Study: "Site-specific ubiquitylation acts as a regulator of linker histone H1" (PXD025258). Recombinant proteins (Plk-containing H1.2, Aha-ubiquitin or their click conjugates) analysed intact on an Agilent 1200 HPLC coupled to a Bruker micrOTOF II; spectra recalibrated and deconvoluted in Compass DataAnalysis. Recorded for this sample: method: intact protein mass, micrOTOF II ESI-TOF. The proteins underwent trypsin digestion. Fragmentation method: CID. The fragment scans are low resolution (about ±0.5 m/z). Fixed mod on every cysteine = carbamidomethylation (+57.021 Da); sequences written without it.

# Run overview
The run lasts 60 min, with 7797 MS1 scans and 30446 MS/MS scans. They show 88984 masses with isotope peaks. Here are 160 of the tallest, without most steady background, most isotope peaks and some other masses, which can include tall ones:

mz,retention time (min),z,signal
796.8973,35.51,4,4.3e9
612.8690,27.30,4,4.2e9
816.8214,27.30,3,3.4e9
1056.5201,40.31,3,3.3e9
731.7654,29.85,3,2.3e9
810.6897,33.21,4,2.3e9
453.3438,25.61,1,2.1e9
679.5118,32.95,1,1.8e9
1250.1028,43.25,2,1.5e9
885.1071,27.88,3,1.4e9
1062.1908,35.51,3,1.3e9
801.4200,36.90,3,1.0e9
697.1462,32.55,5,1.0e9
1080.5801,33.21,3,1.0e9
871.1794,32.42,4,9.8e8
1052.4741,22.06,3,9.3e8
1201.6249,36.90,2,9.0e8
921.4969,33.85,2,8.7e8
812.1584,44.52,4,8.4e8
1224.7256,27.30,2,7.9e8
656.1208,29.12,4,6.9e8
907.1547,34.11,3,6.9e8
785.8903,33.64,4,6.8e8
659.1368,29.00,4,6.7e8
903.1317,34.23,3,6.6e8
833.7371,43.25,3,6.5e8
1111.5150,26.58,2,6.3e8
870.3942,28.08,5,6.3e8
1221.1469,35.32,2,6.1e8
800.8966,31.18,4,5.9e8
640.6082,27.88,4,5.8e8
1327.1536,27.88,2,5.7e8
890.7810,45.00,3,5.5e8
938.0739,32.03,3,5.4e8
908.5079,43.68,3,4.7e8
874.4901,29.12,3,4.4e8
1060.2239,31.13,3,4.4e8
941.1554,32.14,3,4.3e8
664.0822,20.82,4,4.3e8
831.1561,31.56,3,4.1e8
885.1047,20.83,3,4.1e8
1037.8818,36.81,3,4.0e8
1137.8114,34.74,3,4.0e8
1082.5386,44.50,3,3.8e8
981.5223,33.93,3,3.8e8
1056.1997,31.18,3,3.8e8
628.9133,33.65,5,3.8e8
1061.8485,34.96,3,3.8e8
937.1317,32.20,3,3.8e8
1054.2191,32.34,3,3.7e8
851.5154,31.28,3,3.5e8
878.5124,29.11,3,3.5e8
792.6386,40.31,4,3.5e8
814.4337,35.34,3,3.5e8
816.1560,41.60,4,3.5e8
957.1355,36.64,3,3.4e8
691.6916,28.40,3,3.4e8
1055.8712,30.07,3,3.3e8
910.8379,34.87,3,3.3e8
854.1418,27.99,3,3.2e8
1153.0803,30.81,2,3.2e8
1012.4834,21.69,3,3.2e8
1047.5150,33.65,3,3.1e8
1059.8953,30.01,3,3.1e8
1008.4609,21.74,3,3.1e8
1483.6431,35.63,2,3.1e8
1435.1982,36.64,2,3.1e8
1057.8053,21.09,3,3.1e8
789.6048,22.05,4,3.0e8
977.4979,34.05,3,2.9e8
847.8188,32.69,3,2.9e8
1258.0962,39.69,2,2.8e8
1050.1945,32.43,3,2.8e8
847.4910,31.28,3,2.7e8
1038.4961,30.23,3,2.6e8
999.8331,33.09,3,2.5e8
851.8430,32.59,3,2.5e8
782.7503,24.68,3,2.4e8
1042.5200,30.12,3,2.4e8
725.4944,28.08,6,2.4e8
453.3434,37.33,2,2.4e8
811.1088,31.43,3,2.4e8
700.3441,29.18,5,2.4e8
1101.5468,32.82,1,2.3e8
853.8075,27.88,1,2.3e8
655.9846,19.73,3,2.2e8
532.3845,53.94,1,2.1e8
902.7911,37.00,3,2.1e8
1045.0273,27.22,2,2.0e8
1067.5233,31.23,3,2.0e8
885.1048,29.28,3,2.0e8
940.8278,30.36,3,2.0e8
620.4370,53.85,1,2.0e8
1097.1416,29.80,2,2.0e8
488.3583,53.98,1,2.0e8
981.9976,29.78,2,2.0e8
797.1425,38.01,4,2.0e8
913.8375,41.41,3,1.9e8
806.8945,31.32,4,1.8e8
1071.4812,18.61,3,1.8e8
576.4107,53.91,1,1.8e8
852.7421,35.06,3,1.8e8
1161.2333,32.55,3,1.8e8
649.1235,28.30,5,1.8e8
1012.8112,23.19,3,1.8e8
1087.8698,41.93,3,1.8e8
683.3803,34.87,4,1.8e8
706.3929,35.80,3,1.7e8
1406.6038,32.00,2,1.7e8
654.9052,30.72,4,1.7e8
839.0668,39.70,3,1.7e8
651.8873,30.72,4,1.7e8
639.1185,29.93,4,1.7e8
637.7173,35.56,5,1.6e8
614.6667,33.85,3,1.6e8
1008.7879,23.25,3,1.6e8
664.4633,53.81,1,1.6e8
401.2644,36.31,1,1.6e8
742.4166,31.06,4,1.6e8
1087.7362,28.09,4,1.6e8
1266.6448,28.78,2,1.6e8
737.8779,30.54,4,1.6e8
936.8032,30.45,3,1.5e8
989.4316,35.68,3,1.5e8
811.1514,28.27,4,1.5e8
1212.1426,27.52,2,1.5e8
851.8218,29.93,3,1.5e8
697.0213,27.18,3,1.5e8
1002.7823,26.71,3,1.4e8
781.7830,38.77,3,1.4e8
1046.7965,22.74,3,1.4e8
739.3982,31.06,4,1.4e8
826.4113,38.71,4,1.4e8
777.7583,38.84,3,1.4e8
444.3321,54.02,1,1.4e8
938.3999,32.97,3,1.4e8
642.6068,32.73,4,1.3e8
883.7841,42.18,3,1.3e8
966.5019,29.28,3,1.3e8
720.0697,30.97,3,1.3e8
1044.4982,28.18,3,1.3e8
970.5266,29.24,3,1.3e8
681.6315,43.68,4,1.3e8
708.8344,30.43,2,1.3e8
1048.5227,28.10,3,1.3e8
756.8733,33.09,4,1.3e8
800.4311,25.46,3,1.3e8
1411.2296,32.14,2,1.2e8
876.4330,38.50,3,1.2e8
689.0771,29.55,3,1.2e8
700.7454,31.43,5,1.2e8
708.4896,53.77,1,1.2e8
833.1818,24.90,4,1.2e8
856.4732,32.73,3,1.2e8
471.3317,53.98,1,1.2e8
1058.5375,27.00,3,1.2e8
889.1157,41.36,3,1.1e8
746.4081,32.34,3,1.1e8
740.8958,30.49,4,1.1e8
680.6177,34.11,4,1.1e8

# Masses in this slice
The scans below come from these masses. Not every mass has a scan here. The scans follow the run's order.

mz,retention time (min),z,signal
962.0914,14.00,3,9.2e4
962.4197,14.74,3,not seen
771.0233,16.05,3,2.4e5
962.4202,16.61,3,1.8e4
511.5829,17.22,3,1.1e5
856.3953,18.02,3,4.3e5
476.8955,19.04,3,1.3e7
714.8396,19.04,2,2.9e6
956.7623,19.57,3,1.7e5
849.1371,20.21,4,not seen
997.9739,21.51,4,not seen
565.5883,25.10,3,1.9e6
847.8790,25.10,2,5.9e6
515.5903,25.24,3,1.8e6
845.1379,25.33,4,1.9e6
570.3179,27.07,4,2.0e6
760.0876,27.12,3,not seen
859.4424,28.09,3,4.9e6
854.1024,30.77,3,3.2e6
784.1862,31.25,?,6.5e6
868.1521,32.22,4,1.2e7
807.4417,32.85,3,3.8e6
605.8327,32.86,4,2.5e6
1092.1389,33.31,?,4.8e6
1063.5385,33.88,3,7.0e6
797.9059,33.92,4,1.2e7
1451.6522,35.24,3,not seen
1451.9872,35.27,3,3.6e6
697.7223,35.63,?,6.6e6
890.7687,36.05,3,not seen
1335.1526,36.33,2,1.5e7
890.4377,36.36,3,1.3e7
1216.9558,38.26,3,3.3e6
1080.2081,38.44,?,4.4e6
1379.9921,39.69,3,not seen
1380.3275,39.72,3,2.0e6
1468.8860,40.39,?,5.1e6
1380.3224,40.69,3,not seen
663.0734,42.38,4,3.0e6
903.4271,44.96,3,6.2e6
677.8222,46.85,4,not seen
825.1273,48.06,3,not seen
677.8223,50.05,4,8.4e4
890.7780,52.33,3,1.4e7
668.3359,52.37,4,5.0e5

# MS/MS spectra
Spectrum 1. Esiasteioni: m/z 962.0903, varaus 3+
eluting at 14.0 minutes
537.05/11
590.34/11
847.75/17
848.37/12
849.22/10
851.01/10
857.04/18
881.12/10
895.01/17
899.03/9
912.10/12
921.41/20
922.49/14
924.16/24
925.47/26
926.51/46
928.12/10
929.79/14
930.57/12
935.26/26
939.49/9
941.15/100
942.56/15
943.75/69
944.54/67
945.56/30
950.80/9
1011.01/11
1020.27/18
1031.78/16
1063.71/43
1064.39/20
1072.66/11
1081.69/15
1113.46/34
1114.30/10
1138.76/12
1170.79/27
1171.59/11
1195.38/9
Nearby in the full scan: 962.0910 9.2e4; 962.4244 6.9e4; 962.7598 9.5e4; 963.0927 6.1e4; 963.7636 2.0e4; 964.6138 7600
What each peak is:
m/z 590.34: y5
m/z 1072.66: y9
m/z 537.05: y9²⁺
m/z 848.37: y14²⁺
m/z 912.10: y15²⁺ +K
m/z 1020.27: y17²⁺ +ES
m/z 1063.71: y18²⁺ +S
m/z 1113.46: y19²⁺ +V
m/z 1170.79: y20²⁺ +D
m/z 857.04: y22³⁺ +DL
m/z 926.51: y8-H2O
Sequences that fit: {"SNDDLDVSESKGCM[Oxidation]EEKPQEVQTSR": "90%"}

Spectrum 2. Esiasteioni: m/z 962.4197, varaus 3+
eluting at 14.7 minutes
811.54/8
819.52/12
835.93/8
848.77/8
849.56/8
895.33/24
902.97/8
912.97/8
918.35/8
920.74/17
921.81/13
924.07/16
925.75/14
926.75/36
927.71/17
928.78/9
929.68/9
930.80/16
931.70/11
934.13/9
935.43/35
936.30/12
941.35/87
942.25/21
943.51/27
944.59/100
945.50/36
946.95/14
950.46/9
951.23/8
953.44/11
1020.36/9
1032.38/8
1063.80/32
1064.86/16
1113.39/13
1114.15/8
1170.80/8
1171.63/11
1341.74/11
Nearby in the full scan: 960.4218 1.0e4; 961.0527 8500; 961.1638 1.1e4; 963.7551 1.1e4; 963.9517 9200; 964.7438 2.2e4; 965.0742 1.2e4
What each peak is:
m/z 1020.36: y17²⁺
m/z 1063.80: y18²⁺ +S
m/z 1113.39: y19²⁺ +V
Sequences that fit: {"SNDDLDVSESKGCM[Oxidation]EEKPQEVQ[Deamidated]TSR": "25%", "SNDDLDVSESKGCM[Oxidation]EEKPQ[Deamidated]EVQTSR": "20%"}
These differ only in where the modification sits.

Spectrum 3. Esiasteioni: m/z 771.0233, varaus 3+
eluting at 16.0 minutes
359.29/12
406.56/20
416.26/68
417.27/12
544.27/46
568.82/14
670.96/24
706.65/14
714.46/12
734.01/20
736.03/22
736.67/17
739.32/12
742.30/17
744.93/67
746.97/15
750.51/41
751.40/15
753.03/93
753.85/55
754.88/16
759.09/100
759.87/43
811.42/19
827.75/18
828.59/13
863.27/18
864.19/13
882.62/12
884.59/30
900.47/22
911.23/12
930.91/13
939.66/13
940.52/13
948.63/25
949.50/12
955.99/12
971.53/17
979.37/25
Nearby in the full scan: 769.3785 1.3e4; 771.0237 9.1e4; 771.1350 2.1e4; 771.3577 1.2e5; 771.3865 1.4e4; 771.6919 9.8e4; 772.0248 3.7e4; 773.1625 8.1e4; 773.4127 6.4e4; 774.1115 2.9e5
What each peak is:
m/z 359.29: y3 +PSR
m/z 416.26: y4 +G
m/z 544.27: y5 +Q
m/z 714.46: y7 +GL
m/z 811.42: y8 +P
m/z 670.96: y14²⁺
m/z 706.65: y15²⁺ +A
m/z 900.47: b9
m/z 971.53: b10 +A
m/z 884.59: b19²⁺
m/z 948.63: b20²⁺ +Q
m/z 939.66: b20-H2O²⁺
m/z 827.75: b18²⁺ or y18²⁺
m/z 417.27: y4+i
Sequences that fit: {"EQEAQATAAAGEGDNGPGLQGPSR": "90%"}

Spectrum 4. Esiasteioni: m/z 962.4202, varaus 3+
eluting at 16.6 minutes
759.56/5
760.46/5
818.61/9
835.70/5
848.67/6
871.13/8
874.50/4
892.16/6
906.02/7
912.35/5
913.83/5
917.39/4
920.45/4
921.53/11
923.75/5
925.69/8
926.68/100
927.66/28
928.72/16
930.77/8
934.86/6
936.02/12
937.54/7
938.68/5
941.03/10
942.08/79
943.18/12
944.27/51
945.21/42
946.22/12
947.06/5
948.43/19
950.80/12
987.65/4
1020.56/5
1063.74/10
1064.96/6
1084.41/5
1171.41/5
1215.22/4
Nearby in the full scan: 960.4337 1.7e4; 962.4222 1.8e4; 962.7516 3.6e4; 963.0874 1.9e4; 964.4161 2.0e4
What each peak is:
m/z 1020.56: y17²⁺
Sequences that fit: {"SNDDLDVSESKGCM[Oxidation]EEKPQ[Deamidated]EVQTSR": "25%", "SNDDLDVSESKGCM[Oxidation]EEKPQEVQ[Deamidated]TSR": "25%"}
These differ only in where the modification sits.

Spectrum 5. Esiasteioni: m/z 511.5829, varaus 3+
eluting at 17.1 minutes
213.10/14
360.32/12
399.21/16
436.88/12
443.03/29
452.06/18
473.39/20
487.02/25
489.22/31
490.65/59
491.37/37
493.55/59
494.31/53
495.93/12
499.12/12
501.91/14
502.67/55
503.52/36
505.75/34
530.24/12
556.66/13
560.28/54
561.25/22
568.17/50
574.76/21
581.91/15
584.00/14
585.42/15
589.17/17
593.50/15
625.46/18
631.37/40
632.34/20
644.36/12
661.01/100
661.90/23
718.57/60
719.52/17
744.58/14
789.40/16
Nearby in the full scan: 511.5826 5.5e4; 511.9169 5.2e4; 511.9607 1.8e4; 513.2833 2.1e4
What each peak is:
m/z 360.32: y3 +QGR
m/z 489.22: y4 +E
m/z 560.28: y5 +A
m/z 631.37: y6 +A
m/z 744.58: y7 +L
m/z 436.88: y8²⁺ +K
m/z 568.17: y10²⁺ +FD
m/z 625.46: y11²⁺ +D
m/z 661.01: y12²⁺ +A
m/z 718.57: y13²⁺ +D
m/z 213.10: b2 +PD
m/z 399.21: b4 +AD
m/z 789.40: b7 +FDK
m/z 452.06: b8²⁺ +L
m/z 505.75: precursor-H2O³⁺
m/z 561.25: y5+i
m/z 632.34: y6+i
Sequences that fit: {"PDADFDKLAAEQGR": "99%"}

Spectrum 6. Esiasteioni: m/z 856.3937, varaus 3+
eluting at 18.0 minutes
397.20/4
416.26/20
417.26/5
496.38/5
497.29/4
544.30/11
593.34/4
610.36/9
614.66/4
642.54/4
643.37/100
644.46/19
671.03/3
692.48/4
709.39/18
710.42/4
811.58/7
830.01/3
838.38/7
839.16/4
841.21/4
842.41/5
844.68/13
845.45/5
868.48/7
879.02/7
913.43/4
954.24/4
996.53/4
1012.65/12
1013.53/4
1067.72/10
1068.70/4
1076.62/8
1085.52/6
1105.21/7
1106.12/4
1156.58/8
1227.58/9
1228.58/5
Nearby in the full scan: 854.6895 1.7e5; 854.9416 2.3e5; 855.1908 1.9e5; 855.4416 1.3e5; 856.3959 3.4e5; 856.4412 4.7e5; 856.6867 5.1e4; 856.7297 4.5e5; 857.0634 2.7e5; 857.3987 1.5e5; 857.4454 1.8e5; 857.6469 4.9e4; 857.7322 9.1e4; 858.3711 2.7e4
Compared with scan 3, the neutral mass is about 256.11 Da heavier. Recurring here: scan 3's y4, y5, y8 and y14²⁺. Shifted by that mass, divided by the ion's charge: scan 3's b9 to 1156.58 (b13 here), b10 to 1227.58 (b14 here), b19²⁺ to 1012.65 (b23²⁺ here), b20²⁺ to 1076.62 (b24²⁺ here).
What each peak is:
m/z 416.26: y4
m/z 544.30: y5 +Q
m/z 811.58: y8 +PGL
m/z 868.48: y9 +G
m/z 671.03: y14²⁺
m/z 842.41: b9
m/z 913.43: b10 +A
m/z 1085.52: b12 +TA
m/z 1156.58: b13 +A
m/z 1227.58: b14 +A
m/z 879.02: b20²⁺
m/z 1012.65: b23²⁺ +PGL
m/z 1076.62: b24²⁺ +Q
m/z 1105.21: b25²⁺ +G
m/z 996.53: b11-H2O
m/z 1067.72: b24-H2O²⁺
m/z 417.26: y4+i
m/z 1228.58: b14+i
Sequences that fit: {"AAGGEQEAQATAAAGEGDNGPGLQGPSR": "90%"}

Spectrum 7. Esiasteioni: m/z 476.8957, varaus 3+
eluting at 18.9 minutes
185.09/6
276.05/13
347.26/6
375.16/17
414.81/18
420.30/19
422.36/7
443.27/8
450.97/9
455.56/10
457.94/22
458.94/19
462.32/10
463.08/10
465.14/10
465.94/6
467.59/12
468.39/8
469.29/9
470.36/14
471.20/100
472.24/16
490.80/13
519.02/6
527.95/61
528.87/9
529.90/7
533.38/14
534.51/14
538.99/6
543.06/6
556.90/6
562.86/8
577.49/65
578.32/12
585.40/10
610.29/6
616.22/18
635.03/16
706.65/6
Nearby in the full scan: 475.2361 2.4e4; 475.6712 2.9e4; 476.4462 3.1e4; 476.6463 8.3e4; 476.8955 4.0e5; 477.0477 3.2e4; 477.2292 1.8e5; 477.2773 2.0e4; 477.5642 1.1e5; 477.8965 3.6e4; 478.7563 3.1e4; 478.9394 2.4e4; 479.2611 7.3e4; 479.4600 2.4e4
What each peak is:
m/z 585.40: y4
m/z 414.81: y6²⁺ +NE
m/z 527.95: y8²⁺ +II
m/z 577.49: y9²⁺ +V
m/z 635.03: y10²⁺ +D
m/z 276.05: b2 +CD
m/z 375.16: b3 +V
m/z 347.26: a3
m/z 470.36: b8-H2O²⁺ or b4-H2O
Sequences that fit: {"CDVIINELCHR": "99%"}

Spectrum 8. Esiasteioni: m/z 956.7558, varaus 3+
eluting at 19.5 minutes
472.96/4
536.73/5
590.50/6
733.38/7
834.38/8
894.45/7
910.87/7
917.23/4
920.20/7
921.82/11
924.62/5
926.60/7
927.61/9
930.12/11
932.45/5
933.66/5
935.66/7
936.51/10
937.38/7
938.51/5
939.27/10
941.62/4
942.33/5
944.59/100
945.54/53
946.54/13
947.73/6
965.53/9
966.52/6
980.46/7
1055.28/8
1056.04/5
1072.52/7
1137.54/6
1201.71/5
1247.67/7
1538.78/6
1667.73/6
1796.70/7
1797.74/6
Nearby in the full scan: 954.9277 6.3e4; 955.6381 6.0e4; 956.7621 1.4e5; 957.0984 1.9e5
What each peak is:
m/z 590.50: y5
m/z 944.59: y8 +PQE
m/z 472.96: y8²⁺
m/z 1072.52: y9 +K
m/z 1201.71: y10 +E
m/z 1247.67: b12
m/z 1538.78: b14 +CM
m/z 1667.73: b15 +E
m/z 834.38: b15²⁺
m/z 1796.70: b16 +E
m/z 926.60: y8-H2O
m/z 927.61: y8-NH3
m/z 939.27: y16-NH3²⁺
m/z 921.82: y24-H2O³⁺
m/z 945.54: y8+i
m/z 1797.74: b16+i
Sequences that fit: {"SNDDLDVSESKGCMEEKPQEVQTSR": "90%"}

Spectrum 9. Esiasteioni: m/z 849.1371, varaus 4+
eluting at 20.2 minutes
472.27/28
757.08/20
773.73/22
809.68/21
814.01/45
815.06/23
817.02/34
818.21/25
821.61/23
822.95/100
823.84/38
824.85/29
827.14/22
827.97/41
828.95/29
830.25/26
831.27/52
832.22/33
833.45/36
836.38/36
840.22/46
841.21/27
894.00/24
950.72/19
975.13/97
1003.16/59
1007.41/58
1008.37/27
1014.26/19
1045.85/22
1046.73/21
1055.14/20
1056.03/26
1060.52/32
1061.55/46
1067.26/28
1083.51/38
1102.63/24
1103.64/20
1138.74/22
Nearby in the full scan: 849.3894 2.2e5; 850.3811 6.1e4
What each peak is:
m/z 472.27: y4
m/z 831.27: b14²⁺
m/z 1102.63: b19²⁺
m/z 894.00: b23³⁺
m/z 975.13: b25³⁺ +EN
m/z 1007.41: b26³⁺ +P
m/z 1083.51: b28³⁺ +DL
m/z 1045.85: b18²⁺ or b27³⁺
Sequences that fit: {"GCMEEKPQEVQTSRN[Deamidated]VESIAEQM[Oxidation]ENPDLK": "15%", "GCMEEKPQEVQ[Deamidated]TSRNVESIAEQM[Oxidation]ENPDLK": "10%"}
These differ only in where the modification sits.

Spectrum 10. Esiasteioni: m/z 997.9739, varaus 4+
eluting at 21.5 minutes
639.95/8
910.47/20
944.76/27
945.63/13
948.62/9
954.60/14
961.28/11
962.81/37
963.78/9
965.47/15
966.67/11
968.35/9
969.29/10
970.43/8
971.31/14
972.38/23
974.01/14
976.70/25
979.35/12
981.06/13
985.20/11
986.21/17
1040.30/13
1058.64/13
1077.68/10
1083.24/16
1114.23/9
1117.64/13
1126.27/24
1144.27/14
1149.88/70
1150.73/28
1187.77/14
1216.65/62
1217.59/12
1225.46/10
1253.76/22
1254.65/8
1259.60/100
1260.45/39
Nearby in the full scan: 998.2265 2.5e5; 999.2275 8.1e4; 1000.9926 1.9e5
What each peak is:
m/z 954.60: y8
m/z 1187.77: y31³⁺ or b10-H2O
Sequences that fit: {"QIWFDTSVIDMSNSEFASTLEYLQNNVKYSNTSR at M+1": "55%"}

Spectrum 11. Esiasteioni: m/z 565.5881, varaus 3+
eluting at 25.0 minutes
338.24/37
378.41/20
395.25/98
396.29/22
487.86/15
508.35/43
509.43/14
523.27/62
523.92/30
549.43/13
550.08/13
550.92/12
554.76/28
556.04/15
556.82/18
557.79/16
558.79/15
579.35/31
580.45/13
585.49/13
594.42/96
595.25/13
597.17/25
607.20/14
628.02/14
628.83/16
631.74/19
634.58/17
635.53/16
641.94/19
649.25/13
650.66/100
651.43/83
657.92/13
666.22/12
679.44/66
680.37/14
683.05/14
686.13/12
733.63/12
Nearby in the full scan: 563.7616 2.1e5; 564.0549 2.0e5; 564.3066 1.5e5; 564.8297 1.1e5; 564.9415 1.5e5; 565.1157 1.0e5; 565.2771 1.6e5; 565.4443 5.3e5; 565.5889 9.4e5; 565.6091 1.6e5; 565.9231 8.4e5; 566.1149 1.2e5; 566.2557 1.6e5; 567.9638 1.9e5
What each peak is:
m/z 338.24: y2 +YR
m/z 395.25: y3 +G
m/z 508.35: y4 +I
m/z 579.35: y5 +A
m/z 523.27: b10²⁺
m/z 594.42: b12²⁺ +AA
m/z 650.66: b13²⁺ +I
m/z 679.44: b14²⁺ +G
m/z 487.86: b9²⁺ or y10-H2O²⁺
m/z 396.29: y3+i
m/z 509.43: y4+i
m/z 580.45: y5+i
Sequences that fit: {"EGEEEEEAAAAAIGYR": "90%"}

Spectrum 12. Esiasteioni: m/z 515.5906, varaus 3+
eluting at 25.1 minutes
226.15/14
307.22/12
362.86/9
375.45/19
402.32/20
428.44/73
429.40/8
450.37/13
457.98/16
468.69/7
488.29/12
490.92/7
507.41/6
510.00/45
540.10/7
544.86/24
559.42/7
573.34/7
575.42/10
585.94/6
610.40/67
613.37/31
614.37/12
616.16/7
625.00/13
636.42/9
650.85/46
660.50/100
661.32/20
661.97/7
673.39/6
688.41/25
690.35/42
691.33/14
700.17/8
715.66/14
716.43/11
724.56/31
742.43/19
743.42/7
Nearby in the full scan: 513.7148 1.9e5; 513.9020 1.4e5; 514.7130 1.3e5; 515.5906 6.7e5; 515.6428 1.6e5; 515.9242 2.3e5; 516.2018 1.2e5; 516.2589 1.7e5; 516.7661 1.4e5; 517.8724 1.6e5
What each peak is:
m/z 450.37: y3 +FRK
m/z 613.37: y4 +Y
m/z 307.22: y4²⁺
m/z 742.43: y5 +E
m/z 428.44: y6²⁺ +I
m/z 559.42: y8²⁺ +FD
m/z 625.00: y9²⁺ +M
m/z 660.50: y10²⁺ +A
m/z 724.56: y11²⁺ +Q
m/z 226.15: b2 +PQ
m/z 575.42: b5 +AMF
m/z 690.35: b6 +D
m/z 402.32: b7²⁺ +I
m/z 700.17: b11²⁺
m/z 673.39: b6-NH3
m/z 457.98: b8-H2O²⁺
m/z 510.00: precursor-H2O³⁺
m/z 614.37: y4+i
m/z 691.33: b6+i
m/z 743.42: y5+i
Sequences that fit: {"PQAMFDIEYFRK": "99%"}

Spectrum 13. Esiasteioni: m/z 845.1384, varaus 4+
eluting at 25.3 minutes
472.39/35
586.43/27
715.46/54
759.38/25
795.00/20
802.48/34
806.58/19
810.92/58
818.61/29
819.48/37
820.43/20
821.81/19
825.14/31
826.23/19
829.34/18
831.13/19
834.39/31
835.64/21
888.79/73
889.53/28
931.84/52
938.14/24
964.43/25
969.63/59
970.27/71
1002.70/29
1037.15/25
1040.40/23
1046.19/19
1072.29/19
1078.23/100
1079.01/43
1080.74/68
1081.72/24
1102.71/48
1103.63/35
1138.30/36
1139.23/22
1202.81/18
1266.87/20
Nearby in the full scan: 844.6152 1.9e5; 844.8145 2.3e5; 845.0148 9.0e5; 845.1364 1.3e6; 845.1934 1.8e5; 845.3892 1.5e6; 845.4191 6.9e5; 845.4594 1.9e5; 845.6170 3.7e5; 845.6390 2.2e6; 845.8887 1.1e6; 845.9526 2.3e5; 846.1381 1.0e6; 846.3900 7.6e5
What each peak is:
m/z 472.39: y4
m/z 586.43: y5 +N
m/z 715.46: y6 +E
m/z 831.13: b14²⁺
m/z 1002.70: b17²⁺ +N[Deamidated]VE
m/z 1046.19: b18²⁺ +S
m/z 1102.71: b19²⁺ +I
m/z 1138.30: b20²⁺ +A
m/z 759.38: b20³⁺
m/z 1202.81: b21²⁺ +E
m/z 1266.87: b22²⁺ +Q
m/z 931.84: b24³⁺ +ME
m/z 969.63: b25³⁺ +N
m/z 1040.40: b27³⁺ +PD
m/z 1078.23: b28³⁺ +L
m/z 1037.15: b18-H2O²⁺
m/z 888.79: b15²⁺ or b23³⁺
Sequences that fit: {"GCMEEKPQEVQTSRN[Deamidated]VESIAEQMENPDLK": "40%", "GCMEEKPQEVQ[Deamidated]TSRNVESIAEQMENPDLK": "25%", "GCMEEKPQ[Deamidated]EVQTSRNVESIAEQMENPDLK": "25%"}
These differ only in where the modification sits.

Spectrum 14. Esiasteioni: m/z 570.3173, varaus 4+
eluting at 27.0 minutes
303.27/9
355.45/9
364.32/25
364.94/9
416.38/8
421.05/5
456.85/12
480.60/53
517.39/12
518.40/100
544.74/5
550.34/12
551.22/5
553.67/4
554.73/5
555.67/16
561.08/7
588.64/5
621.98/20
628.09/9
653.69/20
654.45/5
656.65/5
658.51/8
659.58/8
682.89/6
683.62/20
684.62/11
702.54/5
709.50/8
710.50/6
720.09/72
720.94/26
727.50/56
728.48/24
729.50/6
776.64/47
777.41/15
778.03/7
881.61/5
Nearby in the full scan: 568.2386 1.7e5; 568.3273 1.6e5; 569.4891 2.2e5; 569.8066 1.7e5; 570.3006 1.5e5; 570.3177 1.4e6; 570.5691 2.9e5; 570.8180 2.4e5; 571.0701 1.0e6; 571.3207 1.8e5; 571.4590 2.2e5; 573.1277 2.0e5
What each peak is:
m/z 303.27: y3 +AGR
m/z 416.38: y4 +L
m/z 517.39: y5 +T
m/z 727.50: y7 +PL
m/z 364.32: y7²⁺
m/z 421.05: y8²⁺ +L
m/z 628.09: b11²⁺
m/z 720.09: b13²⁺ +LA
m/z 480.60: b13³⁺
m/z 776.64: b14²⁺ +L
m/z 518.40: b14³⁺
m/z 881.61: b16²⁺ +PL
m/z 621.98: b17³⁺ +T
m/z 709.50: y7-H2O
m/z 728.48: y7+i
Sequences that fit: {"KGFHNCTPIQALALPLTLAGR": "99%"}

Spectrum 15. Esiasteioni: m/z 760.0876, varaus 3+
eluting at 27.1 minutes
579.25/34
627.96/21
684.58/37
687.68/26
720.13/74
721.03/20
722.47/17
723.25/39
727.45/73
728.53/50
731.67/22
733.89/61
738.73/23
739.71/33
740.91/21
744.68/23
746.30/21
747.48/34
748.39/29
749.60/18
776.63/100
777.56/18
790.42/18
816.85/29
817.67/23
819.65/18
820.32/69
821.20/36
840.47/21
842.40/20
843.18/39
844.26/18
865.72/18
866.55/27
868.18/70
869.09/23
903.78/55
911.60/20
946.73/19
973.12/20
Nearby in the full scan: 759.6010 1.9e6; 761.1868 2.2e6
The same neutral mass as scan 14, in a different charge state and at about the same time. Recurring here: that scan's b11²⁺, b13²⁺, b14²⁺ and y7.
What each peak is:
m/z 727.45: y7
m/z 840.47: y8 +L
m/z 911.60: y9 +A
m/z 627.96: b11²⁺
m/z 684.58: b12²⁺ +L
m/z 720.13: b13²⁺ +A
m/z 776.63: b14²⁺ +L
Sequences that fit: {"KGFHNCTPIQALALPLTLAGR": "90%"}

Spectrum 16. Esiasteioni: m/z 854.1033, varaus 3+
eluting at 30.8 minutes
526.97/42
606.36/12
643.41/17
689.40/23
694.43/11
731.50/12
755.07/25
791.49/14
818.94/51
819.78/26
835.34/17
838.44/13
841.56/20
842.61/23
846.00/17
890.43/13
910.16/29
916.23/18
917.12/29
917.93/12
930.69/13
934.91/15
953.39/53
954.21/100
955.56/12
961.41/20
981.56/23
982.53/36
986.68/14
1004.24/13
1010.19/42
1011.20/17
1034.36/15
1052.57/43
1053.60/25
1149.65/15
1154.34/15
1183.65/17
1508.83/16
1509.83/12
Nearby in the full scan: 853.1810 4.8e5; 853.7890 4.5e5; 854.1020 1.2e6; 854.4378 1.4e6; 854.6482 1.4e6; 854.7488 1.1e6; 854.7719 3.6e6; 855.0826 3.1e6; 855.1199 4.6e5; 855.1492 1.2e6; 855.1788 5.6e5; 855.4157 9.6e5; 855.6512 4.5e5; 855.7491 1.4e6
What each peak is:
m/z 694.43: y6
m/z 841.56: y7 +F
m/z 955.56: y8 +N
m/z 1052.57: y9 +P
m/z 526.97: y9²⁺
m/z 910.16: y16²⁺
m/z 953.39: y17²⁺ +S
m/z 1010.19: y18²⁺ +I
m/z 1183.65: b11
m/z 1508.83: b14 +PDL
m/z 755.07: b14²⁺
m/z 1034.36: b19²⁺
m/z 606.36: y5-NH3
m/z 689.40: y12²⁺ or b13-H2O²⁺
m/z 1053.60: y9+i
m/z 1509.83: b14+i
Sequences that fit: {"VEAEIISPDKTPDLPNFAETFAR": "90%"}

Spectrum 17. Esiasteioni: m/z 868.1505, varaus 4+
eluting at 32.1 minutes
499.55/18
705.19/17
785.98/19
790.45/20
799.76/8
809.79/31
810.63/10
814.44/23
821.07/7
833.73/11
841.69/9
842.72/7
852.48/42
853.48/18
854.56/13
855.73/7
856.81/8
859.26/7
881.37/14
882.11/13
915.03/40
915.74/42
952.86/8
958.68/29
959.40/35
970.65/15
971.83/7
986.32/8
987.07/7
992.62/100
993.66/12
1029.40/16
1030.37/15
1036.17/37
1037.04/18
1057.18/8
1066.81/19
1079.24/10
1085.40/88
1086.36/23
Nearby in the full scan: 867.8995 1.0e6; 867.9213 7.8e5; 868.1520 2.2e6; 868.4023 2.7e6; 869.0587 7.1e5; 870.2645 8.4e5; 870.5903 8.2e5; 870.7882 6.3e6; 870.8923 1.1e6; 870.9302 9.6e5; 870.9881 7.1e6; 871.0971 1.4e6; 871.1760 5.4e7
What each peak is:
m/z 499.55: y9²⁺
m/z 1057.18: y18²⁺
m/z 705.19: y18³⁺
m/z 799.76: y21³⁺ +GLL
m/z 852.48: y23³⁺ +GT
m/z 915.03: y25³⁺ +TS
m/z 958.68: y26³⁺ +M
m/z 992.62: y27³⁺ +T
m/z 1036.17: y28³⁺ +M
Sequences that fit: {"SEFMTMTSGTGLLYSTFSHYDDVRPGEVGQR at M+1": "40%"}

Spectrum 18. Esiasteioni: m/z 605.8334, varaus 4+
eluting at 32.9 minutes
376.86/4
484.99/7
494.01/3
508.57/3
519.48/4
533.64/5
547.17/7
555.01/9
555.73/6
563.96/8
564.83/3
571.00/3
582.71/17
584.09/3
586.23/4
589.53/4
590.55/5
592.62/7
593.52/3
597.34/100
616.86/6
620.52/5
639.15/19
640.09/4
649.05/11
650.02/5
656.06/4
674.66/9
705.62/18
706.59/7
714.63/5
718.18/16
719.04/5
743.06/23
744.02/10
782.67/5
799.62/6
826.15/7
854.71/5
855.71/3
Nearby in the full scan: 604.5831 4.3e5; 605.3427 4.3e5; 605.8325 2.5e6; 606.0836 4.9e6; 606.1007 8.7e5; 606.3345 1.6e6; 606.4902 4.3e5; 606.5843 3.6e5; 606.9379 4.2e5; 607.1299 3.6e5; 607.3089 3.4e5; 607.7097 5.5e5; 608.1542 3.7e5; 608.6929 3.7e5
What each peak is:
m/z 582.71: y11²⁺
m/z 639.15: y12²⁺ +I
m/z 674.66: y13²⁺ +A
m/z 718.18: y14²⁺ +S
m/z 782.67: y15²⁺ +E
m/z 826.15: y16²⁺ +S
m/z 854.71: y17²⁺ +G
m/z 563.96: b12-H2O²⁺
Sequences that fit: {"RPMAVGTGSESAIAEALLAHLGLR": "90%"}

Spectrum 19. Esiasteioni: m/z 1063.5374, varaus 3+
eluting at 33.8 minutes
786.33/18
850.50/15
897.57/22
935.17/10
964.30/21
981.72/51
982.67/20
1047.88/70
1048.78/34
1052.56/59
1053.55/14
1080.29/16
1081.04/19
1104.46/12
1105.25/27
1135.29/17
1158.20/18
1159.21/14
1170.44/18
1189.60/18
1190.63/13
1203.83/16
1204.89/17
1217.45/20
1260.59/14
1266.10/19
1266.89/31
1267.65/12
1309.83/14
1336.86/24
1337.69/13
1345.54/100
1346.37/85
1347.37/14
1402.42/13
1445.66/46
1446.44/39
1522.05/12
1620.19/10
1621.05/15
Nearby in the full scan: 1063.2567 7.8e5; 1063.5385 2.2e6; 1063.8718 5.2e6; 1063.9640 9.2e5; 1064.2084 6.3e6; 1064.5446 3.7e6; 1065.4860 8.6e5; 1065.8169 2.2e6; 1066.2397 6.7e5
What each peak is:
m/z 850.50: y9
m/z 981.72: y10 +M
m/z 1052.56: y11 +A
m/z 1189.60: y12 +H
m/z 1260.59: y13 +A
m/z 1203.83: y22²⁺
m/z 1345.54: y25²⁺ +PGE
m/z 935.17: y26³⁺ +L
m/z 1445.66: y27²⁺ +S
m/z 1104.46: b19²⁺
m/z 1170.44: b20²⁺ +M
m/z 1522.05: b28²⁺
m/z 982.67: y10+i
m/z 1053.55: y11+i
m/z 1190.63: y12+i
Sequences that fit: {"WLSLPGETRPLILCEYAHAMGNSLGGFAK": "90%"}

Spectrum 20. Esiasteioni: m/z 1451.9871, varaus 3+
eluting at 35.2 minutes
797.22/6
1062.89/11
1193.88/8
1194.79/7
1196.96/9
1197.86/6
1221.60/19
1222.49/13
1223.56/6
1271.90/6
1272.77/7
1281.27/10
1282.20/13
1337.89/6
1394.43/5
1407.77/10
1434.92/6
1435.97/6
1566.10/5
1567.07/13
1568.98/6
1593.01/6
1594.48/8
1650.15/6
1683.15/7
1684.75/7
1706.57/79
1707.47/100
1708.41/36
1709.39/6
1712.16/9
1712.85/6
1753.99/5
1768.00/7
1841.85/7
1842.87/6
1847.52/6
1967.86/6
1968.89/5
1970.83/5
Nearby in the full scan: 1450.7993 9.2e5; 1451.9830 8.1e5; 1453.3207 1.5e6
What each peak is:
m/z 1221.60: y11
m/z 1568.98: y14 +YAI
m/z 1193.88: y21²⁺
m/z 1394.43: y24²⁺ +LMR
m/z 1566.10: y27²⁺ +NDD
m/z 1712.16: y29²⁺ +YE
m/z 1967.86: b17
m/z 1567.07: b27²⁺
m/z 1222.49: y11+i
m/z 1968.89: b17+i
Sequences that fit: {"VSIDTSSLQYENDDLMRPDFNN[Deamidated]DDYAIACCVSPMIVGK": "30%", "VSIDTSSLQYENDDLMRPDFN[Deamidated]NDDYAIACCVSPMIVGK": "30%", "VSIDTSSLQYENDDLMRPDFNNDDYAIACCVSPMIVGK at M+1": "10%", "VSIDTSSLQYEN[Deamidated]DDLMRPDFNNDDYAIACCVSPMIVGK": "10%"}

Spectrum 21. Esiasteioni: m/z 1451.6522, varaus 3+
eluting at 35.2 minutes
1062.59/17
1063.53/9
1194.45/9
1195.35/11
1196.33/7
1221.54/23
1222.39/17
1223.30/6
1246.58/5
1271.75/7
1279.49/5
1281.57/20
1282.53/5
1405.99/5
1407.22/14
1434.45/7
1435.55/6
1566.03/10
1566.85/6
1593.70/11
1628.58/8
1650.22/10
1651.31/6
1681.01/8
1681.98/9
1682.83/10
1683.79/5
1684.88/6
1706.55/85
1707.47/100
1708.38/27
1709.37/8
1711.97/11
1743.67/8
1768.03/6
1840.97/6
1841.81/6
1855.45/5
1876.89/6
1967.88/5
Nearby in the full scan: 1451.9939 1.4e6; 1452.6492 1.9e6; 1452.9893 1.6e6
What each peak is:
m/z 1221.54: y11
m/z 1271.75: y22²⁺
m/z 1566.03: y27²⁺
m/z 1711.97: y29²⁺ +YE
m/z 1681.01: b15
m/z 1967.88: b17 +MR
m/z 1681.98: b29²⁺
m/z 1855.45: b32²⁺ +CVS
m/z 1593.70: b28-NH3²⁺ or b28-H2O²⁺
m/z 1222.39: y11+i
Sequences that fit: {"VSIDTSSLQYENDDLMRPDFNNDDYAIACCVSPMIVGK": "90%"}

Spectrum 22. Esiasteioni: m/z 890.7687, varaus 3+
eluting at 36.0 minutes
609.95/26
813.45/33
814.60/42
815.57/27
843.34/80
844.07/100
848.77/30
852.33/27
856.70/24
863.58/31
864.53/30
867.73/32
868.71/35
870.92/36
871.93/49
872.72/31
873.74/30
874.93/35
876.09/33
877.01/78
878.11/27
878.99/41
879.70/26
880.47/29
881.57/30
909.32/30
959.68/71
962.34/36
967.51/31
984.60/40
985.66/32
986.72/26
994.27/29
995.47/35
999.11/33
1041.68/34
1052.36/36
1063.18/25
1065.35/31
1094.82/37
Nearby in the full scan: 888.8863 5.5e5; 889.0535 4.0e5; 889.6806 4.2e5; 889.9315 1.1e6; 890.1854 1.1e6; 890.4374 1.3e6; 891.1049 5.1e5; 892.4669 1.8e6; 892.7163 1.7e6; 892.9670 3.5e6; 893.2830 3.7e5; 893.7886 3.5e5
What each peak is:
m/z 609.95: y10²⁺
m/z 909.32: y16²⁺
m/z 959.68: y17²⁺ +T
m/z 984.60: b8
m/z 985.66: b8+i
Sequences that fit: {"FLNTLYTMGPSPEPNMTILWSEK at M+1": "15%", "FLNTLYTMGPSPEPN[Deamidated]MTILWSEK": "15%", "FLN[Deamidated]TLYTMGPSPEPNMTILWSEK": "5%"}

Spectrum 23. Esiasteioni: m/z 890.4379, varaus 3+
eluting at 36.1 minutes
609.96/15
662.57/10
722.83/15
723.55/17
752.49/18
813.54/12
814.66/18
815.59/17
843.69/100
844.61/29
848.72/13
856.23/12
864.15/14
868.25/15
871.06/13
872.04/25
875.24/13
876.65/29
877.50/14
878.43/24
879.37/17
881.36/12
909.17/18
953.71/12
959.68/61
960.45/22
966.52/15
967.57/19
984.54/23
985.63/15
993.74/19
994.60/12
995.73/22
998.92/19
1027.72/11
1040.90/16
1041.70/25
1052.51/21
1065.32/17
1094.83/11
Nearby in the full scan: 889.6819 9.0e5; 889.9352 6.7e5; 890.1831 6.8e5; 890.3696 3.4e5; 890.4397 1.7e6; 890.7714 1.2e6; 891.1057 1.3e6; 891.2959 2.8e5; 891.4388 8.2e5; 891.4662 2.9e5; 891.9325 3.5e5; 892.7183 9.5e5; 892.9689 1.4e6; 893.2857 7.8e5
What each peak is:
m/z 662.57: y5
m/z 876.65: y7 +TI
m/z 843.69: y15²⁺
m/z 909.17: y16²⁺ +M
m/z 959.68: y17²⁺ +T
m/z 752.49: b6
m/z 984.54: b8 +TM
m/z 1041.70: b9 +G
m/z 967.57: b8-NH3
m/z 877.50: y7+i
m/z 985.63: b8+i
Sequences that fit: {"FLNTLYTMGPSPEPNMTILWSEK": "90%"}

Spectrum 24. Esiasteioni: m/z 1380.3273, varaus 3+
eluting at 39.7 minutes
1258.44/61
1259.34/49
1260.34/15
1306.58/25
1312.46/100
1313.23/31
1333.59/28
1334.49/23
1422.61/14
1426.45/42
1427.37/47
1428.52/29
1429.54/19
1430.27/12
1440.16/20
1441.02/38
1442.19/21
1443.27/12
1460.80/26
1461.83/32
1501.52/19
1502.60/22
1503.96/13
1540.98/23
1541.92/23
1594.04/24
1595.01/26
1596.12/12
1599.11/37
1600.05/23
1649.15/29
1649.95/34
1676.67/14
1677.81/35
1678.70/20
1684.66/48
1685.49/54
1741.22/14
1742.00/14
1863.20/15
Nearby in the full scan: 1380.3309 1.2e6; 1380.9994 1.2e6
What each peak is:
m/z 1541.92: y12
m/z 1540.98: y25²⁺
m/z 1649.15: y27²⁺ +TD
m/z 1684.66: y28²⁺ +A
m/z 1741.22: y29²⁺ +L
m/z 1422.61: b13
Sequences that fit: {"GFPIDQLATDSNYLEVCYILLNGEKPTQEQYDEFK at M+1": "50%", "GFPIDQLATDSNYLEVCYILLN[Deamidated]GEKPTQEQYDEFK": "20%"}

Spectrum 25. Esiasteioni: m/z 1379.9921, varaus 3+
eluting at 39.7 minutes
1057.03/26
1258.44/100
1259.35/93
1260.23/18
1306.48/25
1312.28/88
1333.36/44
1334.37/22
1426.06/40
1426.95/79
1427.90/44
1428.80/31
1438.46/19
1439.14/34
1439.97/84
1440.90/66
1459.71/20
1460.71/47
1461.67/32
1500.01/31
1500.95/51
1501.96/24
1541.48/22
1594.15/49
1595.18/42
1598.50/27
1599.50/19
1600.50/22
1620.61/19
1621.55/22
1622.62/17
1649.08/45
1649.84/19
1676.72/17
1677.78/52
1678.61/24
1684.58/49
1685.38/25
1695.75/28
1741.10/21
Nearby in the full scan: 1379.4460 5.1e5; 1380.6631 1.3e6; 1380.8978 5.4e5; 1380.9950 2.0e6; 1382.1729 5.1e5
What each peak is:
m/z 1439.97: y23²⁺
m/z 1649.08: y27²⁺
m/z 1684.58: y28²⁺ +A
m/z 1741.10: y29²⁺ +L
m/z 1312.28: y33³⁺
m/z 1695.75: y14-NH3
m/z 1598.50: y26²⁺ or y13
Sequences that fit: {"GFPIDQLATDSNYLEVCYILLNGEKPTQEQYDEFK": "60%"}

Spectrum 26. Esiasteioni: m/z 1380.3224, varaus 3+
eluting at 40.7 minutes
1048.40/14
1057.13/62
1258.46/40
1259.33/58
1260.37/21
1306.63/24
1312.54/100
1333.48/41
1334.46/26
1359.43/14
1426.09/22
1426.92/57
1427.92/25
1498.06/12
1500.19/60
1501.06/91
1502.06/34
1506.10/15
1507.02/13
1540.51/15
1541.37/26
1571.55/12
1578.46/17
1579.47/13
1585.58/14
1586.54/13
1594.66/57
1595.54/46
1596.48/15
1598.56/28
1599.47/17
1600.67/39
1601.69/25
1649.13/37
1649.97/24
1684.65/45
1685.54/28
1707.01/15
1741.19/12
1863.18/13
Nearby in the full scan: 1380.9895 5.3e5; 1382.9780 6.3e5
What each peak is:
m/z 1598.56: y13
m/z 1359.43: y22²⁺
m/z 1498.06: y24²⁺ +NY
m/z 1649.13: y27²⁺ +TDS
m/z 1684.65: y28²⁺ +A
m/z 1741.19: y29²⁺ +L
m/z 1863.18: y31²⁺ +DQ
m/z 1312.54: y33³⁺ +PI
m/z 1259.33: b12
m/z 1541.37: y12 or y25²⁺
m/z 1260.37: b12+i
m/z 1599.47: y13+i
Sequences that fit: {"GFPIDQLATDSNYLEVCYILLN[Deamidated]GEKPTQEQYDEFK": "20%", "GFPIDQLATDSNYLEVCYILLNGEKPTQEQ[Deamidated]YDEFK": "20%", "GFPIDQLATDSNYLEVCYILLNGEKPTQ[Deamidated]EQYDEFK": "20%"}
These differ only in where the modification sits.

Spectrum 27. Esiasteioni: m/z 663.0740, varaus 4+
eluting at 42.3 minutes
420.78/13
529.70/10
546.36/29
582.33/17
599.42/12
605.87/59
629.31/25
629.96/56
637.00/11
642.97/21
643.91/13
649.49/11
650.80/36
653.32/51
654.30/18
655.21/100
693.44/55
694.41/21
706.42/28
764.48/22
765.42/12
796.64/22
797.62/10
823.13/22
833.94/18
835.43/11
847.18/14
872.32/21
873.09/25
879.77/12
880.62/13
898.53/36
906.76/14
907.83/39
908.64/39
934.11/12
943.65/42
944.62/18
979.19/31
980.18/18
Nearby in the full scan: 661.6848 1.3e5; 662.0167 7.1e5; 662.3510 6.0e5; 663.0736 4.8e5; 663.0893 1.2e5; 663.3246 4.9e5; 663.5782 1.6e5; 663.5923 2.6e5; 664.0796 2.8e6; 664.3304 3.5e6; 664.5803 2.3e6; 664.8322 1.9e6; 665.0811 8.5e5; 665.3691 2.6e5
What each peak is:
m/z 546.36: y5
m/z 693.44: y6 +F
m/z 764.48: y7 +A
m/z 835.43: y8 +A
m/z 898.53: b8
m/z 823.13: b14²⁺
m/z 907.83: b16²⁺ +VA
m/z 943.65: b17²⁺ +A
m/z 979.19: b18²⁺ +A
m/z 694.41: y6+i
m/z 765.42: y7+i
Sequences that fit: {"PSLLEDDKEM[Oxidation]LEDLVAAAFNDAAR": "90%"}

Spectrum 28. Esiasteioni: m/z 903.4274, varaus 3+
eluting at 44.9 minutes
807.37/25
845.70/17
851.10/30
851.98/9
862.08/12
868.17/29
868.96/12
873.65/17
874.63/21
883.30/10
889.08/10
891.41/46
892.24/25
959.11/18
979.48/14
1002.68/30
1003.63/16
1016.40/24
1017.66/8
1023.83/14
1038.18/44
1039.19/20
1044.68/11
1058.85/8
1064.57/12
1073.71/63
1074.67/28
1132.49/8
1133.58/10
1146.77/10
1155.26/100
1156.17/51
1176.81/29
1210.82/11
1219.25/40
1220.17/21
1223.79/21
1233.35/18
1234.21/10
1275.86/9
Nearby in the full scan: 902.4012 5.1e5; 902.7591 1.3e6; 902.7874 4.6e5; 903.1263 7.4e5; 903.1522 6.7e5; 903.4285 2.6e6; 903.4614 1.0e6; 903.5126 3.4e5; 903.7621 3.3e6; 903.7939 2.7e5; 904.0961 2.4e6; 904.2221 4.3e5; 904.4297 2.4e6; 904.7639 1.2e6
What each peak is:
m/z 845.70: y14²⁺
m/z 959.11: y17²⁺ +VAG
m/z 1002.68: y18²⁺ +S
m/z 1038.18: y19²⁺ +A
m/z 1073.71: y20²⁺ +A
m/z 1155.26: y21²⁺ +Y
m/z 1219.25: y22²⁺ +Q
m/z 1275.86: y23²⁺ +L
m/z 891.41: b9
m/z 1132.49: b12 +AGL
m/z 1176.81: b22²⁺
m/z 1233.35: b23²⁺ +L
m/z 892.24: b9+i
Sequences that fit: {"SALQYAASVAGLMITTECMVTDLPK, carrying a calcium ion in place of two protons (+37.947 Da) at an undetermined site": "40%"}

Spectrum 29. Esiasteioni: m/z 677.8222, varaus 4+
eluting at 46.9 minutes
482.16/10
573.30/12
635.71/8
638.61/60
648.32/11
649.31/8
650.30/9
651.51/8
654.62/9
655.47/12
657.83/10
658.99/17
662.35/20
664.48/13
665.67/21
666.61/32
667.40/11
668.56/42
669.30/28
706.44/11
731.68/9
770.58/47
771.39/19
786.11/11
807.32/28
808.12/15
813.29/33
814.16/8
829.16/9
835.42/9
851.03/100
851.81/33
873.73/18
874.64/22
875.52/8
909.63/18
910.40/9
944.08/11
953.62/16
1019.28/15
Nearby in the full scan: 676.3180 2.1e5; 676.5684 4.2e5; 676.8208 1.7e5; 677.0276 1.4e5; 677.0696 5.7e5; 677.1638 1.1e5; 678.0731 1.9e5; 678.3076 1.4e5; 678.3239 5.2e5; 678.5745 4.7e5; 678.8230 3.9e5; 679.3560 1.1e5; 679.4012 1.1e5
What each peak is:
m/z 573.30: y5
m/z 909.63: y16²⁺
m/z 953.62: b18²⁺
m/z 873.73: b17²⁺ or y15²⁺
m/z 1019.28: b19²⁺ or b11
Sequences that fit: {"SALQYAASVAGLMITTECMVTDLPK, carrying a calcium ion in place of two protons (+37.947 Da) at an undetermined site": "40%"}

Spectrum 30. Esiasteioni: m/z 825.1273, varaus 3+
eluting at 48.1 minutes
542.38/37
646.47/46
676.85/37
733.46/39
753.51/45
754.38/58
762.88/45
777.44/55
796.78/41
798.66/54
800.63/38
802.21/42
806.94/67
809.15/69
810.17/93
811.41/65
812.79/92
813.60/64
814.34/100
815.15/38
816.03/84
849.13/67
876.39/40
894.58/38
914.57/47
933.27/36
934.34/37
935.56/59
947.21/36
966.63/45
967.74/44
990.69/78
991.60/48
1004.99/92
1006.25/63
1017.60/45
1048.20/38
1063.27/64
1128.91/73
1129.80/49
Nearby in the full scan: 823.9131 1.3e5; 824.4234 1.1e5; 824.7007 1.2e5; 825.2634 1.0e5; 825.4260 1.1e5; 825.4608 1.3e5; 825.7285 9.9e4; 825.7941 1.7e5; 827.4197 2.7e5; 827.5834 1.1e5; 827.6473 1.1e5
What each peak is:
m/z 646.47: y6
m/z 777.44: y7 +M
m/z 876.39: y8 +V
m/z 990.69: y10 +GG
m/z 966.63: y19²⁺
m/z 542.38: b5
m/z 849.13: b17²⁺
m/z 914.57: b18²⁺ +M
m/z 1128.91: b22²⁺
m/z 676.85: b13²⁺ or y13²⁺
m/z 991.60: y10+i
Sequences that fit: {"LLDVTPLSLGIETMGGVMTTLIAK": "90%"}

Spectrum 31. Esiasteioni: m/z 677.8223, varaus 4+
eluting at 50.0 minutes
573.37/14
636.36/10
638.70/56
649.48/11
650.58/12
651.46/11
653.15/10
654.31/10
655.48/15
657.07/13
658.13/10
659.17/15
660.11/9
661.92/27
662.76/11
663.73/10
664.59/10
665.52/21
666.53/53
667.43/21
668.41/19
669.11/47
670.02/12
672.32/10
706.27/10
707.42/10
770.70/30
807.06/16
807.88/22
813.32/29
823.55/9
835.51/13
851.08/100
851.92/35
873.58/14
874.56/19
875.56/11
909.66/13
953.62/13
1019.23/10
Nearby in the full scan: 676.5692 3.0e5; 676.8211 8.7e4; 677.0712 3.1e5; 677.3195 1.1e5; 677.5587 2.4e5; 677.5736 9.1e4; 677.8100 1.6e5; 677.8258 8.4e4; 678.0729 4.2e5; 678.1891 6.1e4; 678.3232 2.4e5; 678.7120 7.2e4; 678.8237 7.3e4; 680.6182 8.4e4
What each peak is:
m/z 573.37: y5
m/z 672.32: y6 +V
m/z 909.66: y16²⁺
m/z 953.62: b18²⁺
m/z 873.58: b17²⁺ or b9-H2O
Sequences that fit: {"SALQYAASVAGLMITTECMVTDLPK with a calcium ion in place of two protons (+37.947 Da) (unlocalised)": "40%"}

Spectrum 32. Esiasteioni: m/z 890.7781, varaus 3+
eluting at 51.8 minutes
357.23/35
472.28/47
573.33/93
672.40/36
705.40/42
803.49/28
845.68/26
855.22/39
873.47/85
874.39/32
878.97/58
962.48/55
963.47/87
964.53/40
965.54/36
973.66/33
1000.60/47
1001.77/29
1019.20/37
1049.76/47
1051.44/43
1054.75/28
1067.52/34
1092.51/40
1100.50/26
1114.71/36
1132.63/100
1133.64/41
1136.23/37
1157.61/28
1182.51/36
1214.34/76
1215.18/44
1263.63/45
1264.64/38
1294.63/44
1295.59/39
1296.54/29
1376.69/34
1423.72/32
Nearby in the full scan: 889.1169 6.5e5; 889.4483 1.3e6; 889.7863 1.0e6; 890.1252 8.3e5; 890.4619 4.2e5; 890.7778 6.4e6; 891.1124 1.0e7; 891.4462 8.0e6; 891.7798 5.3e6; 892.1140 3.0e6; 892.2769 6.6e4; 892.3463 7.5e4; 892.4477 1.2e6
What each peak is:
m/z 357.23: y3 +LPK
m/z 472.28: y4 +D
m/z 573.33: y5 +T
m/z 672.40: y6 +V
m/z 803.49: y7 +M
m/z 963.47: y8 +C
m/z 1092.51: y9 +E
m/z 1294.63: y11 +TT
m/z 855.22: y15²⁺
m/z 1019.20: y19²⁺
m/z 1054.75: y20²⁺ +A
m/z 1136.23: y21²⁺ +Y
m/z 705.40: b7
m/z 962.48: b10 +SVA
m/z 1132.63: b12 +GL
m/z 1263.63: b13 +M
m/z 1376.69: b14 +I
m/z 1049.76: b20²⁺
m/z 1100.50: b21²⁺ +T
m/z 1157.61: b22²⁺ +D
m/z 1214.34: b23²⁺ +L
m/z 873.47: b9-H2O
m/z 845.68: b17-H2O²⁺
m/z 874.39: b9-H2O+i
m/z 964.53: y8+i
m/z 1133.64: b12+i
m/z 1264.64: b13+i
m/z 1295.59: y11+i
Sequences that fit: {"SALQYAASVAGLMITTECMVTDLPK": "99%"}

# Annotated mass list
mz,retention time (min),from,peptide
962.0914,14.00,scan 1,SNDDLDVSESKGCM[Oxidation]EEKPQEVQTSR
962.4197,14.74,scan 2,SNDDLDVSESKGCM[Oxidation]EEKPQEVQ[Deamidated]TSR (only a guess)
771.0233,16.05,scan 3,EQEAQATAAAGEGDNGPGLQGPSR
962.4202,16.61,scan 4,SNDDLDVSESKGCM[Oxidation]EEKPQ[Deamidated]EVQTSR (only a guess)
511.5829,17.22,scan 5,PDADFDKLAAEQGR
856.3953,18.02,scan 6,AAGGEQEAQATAAAGEGDNGPGLQGPSR
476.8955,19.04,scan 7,CDVIINELCHR
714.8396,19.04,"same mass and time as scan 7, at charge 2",CDVIINELCHR
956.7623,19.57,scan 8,SNDDLDVSESKGCMEEKPQEVQTSR
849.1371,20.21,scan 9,GCMEEKPQEVQTSRN[Deamidated]VESIAEQM[Oxidation]ENPDLK (only a guess)
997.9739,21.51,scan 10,QIWFDTSVIDMSNSEFASTLEYLQNNVKYSNTSR at M+1 (uncertain)
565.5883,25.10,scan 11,EGEEEEEAAAAAIGYR
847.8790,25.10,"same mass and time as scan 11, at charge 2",EGEEEEEAAAAAIGYR
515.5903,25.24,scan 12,PQAMFDIEYFRK
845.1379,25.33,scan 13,GCMEEKPQEVQTSRN[Deamidated]VESIAEQMENPDLK (site uncertain)
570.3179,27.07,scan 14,KGFHNCTPIQALALPLTLAGR
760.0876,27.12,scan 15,KGFHNCTPIQALALPLTLAGR
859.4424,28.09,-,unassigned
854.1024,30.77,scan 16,VEAEIISPDKTPDLPNFAETFAR
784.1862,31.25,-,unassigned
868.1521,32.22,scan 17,SEFMTMTSGTGLLYSTFSHYDDVRPGEVGQR at M+1 (only a guess)
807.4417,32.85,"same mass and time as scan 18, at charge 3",RPMAVGTGSESAIAEALLAHLGLR
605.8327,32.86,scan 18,RPMAVGTGSESAIAEALLAHLGLR
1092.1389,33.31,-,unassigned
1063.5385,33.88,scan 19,WLSLPGETRPLILCEYAHAMGNSLGGFAK
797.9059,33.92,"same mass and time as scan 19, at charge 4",WLSLPGETRPLILCEYAHAMGNSLGGFAK
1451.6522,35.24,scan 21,VSIDTSSLQYENDDLMRPDFNNDDYAIACCVSPMIVGK
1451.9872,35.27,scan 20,VSIDTSSLQYENDDLMRPDFNN[Deamidated]DDYAIACCVSPMIVGK (only a guess)
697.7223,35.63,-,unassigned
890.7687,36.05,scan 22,FLNTLYTMGPSPEPNMTILWSEK at M+1 (only a guess)
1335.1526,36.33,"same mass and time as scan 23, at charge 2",FLNTLYTMGPSPEPNMTILWSEK
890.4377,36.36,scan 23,FLNTLYTMGPSPEPNMTILWSEK
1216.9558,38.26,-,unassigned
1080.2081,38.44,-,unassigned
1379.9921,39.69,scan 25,GFPIDQLATDSNYLEVCYILLNGEKPTQEQYDEFK (uncertain)
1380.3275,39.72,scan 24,GFPIDQLATDSNYLEVCYILLNGEKPTQEQYDEFK at M+1 (uncertain)
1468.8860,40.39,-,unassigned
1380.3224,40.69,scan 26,GFPIDQLATDSNYLEVCYILLN[Deamidated]GEKPTQEQYDEFK (only a guess)
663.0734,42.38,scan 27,PSLLEDDKEM[Oxidation]LEDLVAAAFNDAAR
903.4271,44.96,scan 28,SALQYAASVAGLMITTECMVTDLPK + a calcium ion in place of two protons (+37.947 Da) (site open) (only a guess)
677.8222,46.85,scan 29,"SALQYAASVAGLMITTECMVTDLPK, carrying a calcium ion in place of two protons (+37.947 Da) at an undetermined site (only a guess)"
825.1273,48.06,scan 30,LLDVTPLSLGIETMGGVMTTLIAK
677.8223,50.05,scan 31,SALQYAASVAGLMITTECMVTDLPK with a calcium ion in place of two protons (+37.947 Da); the site is not settled (only a guess)
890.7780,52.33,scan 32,SALQYAASVAGLMITTECMVTDLPK
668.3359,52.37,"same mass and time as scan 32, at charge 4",SALQYAASVAGLMITTECMVTDLPK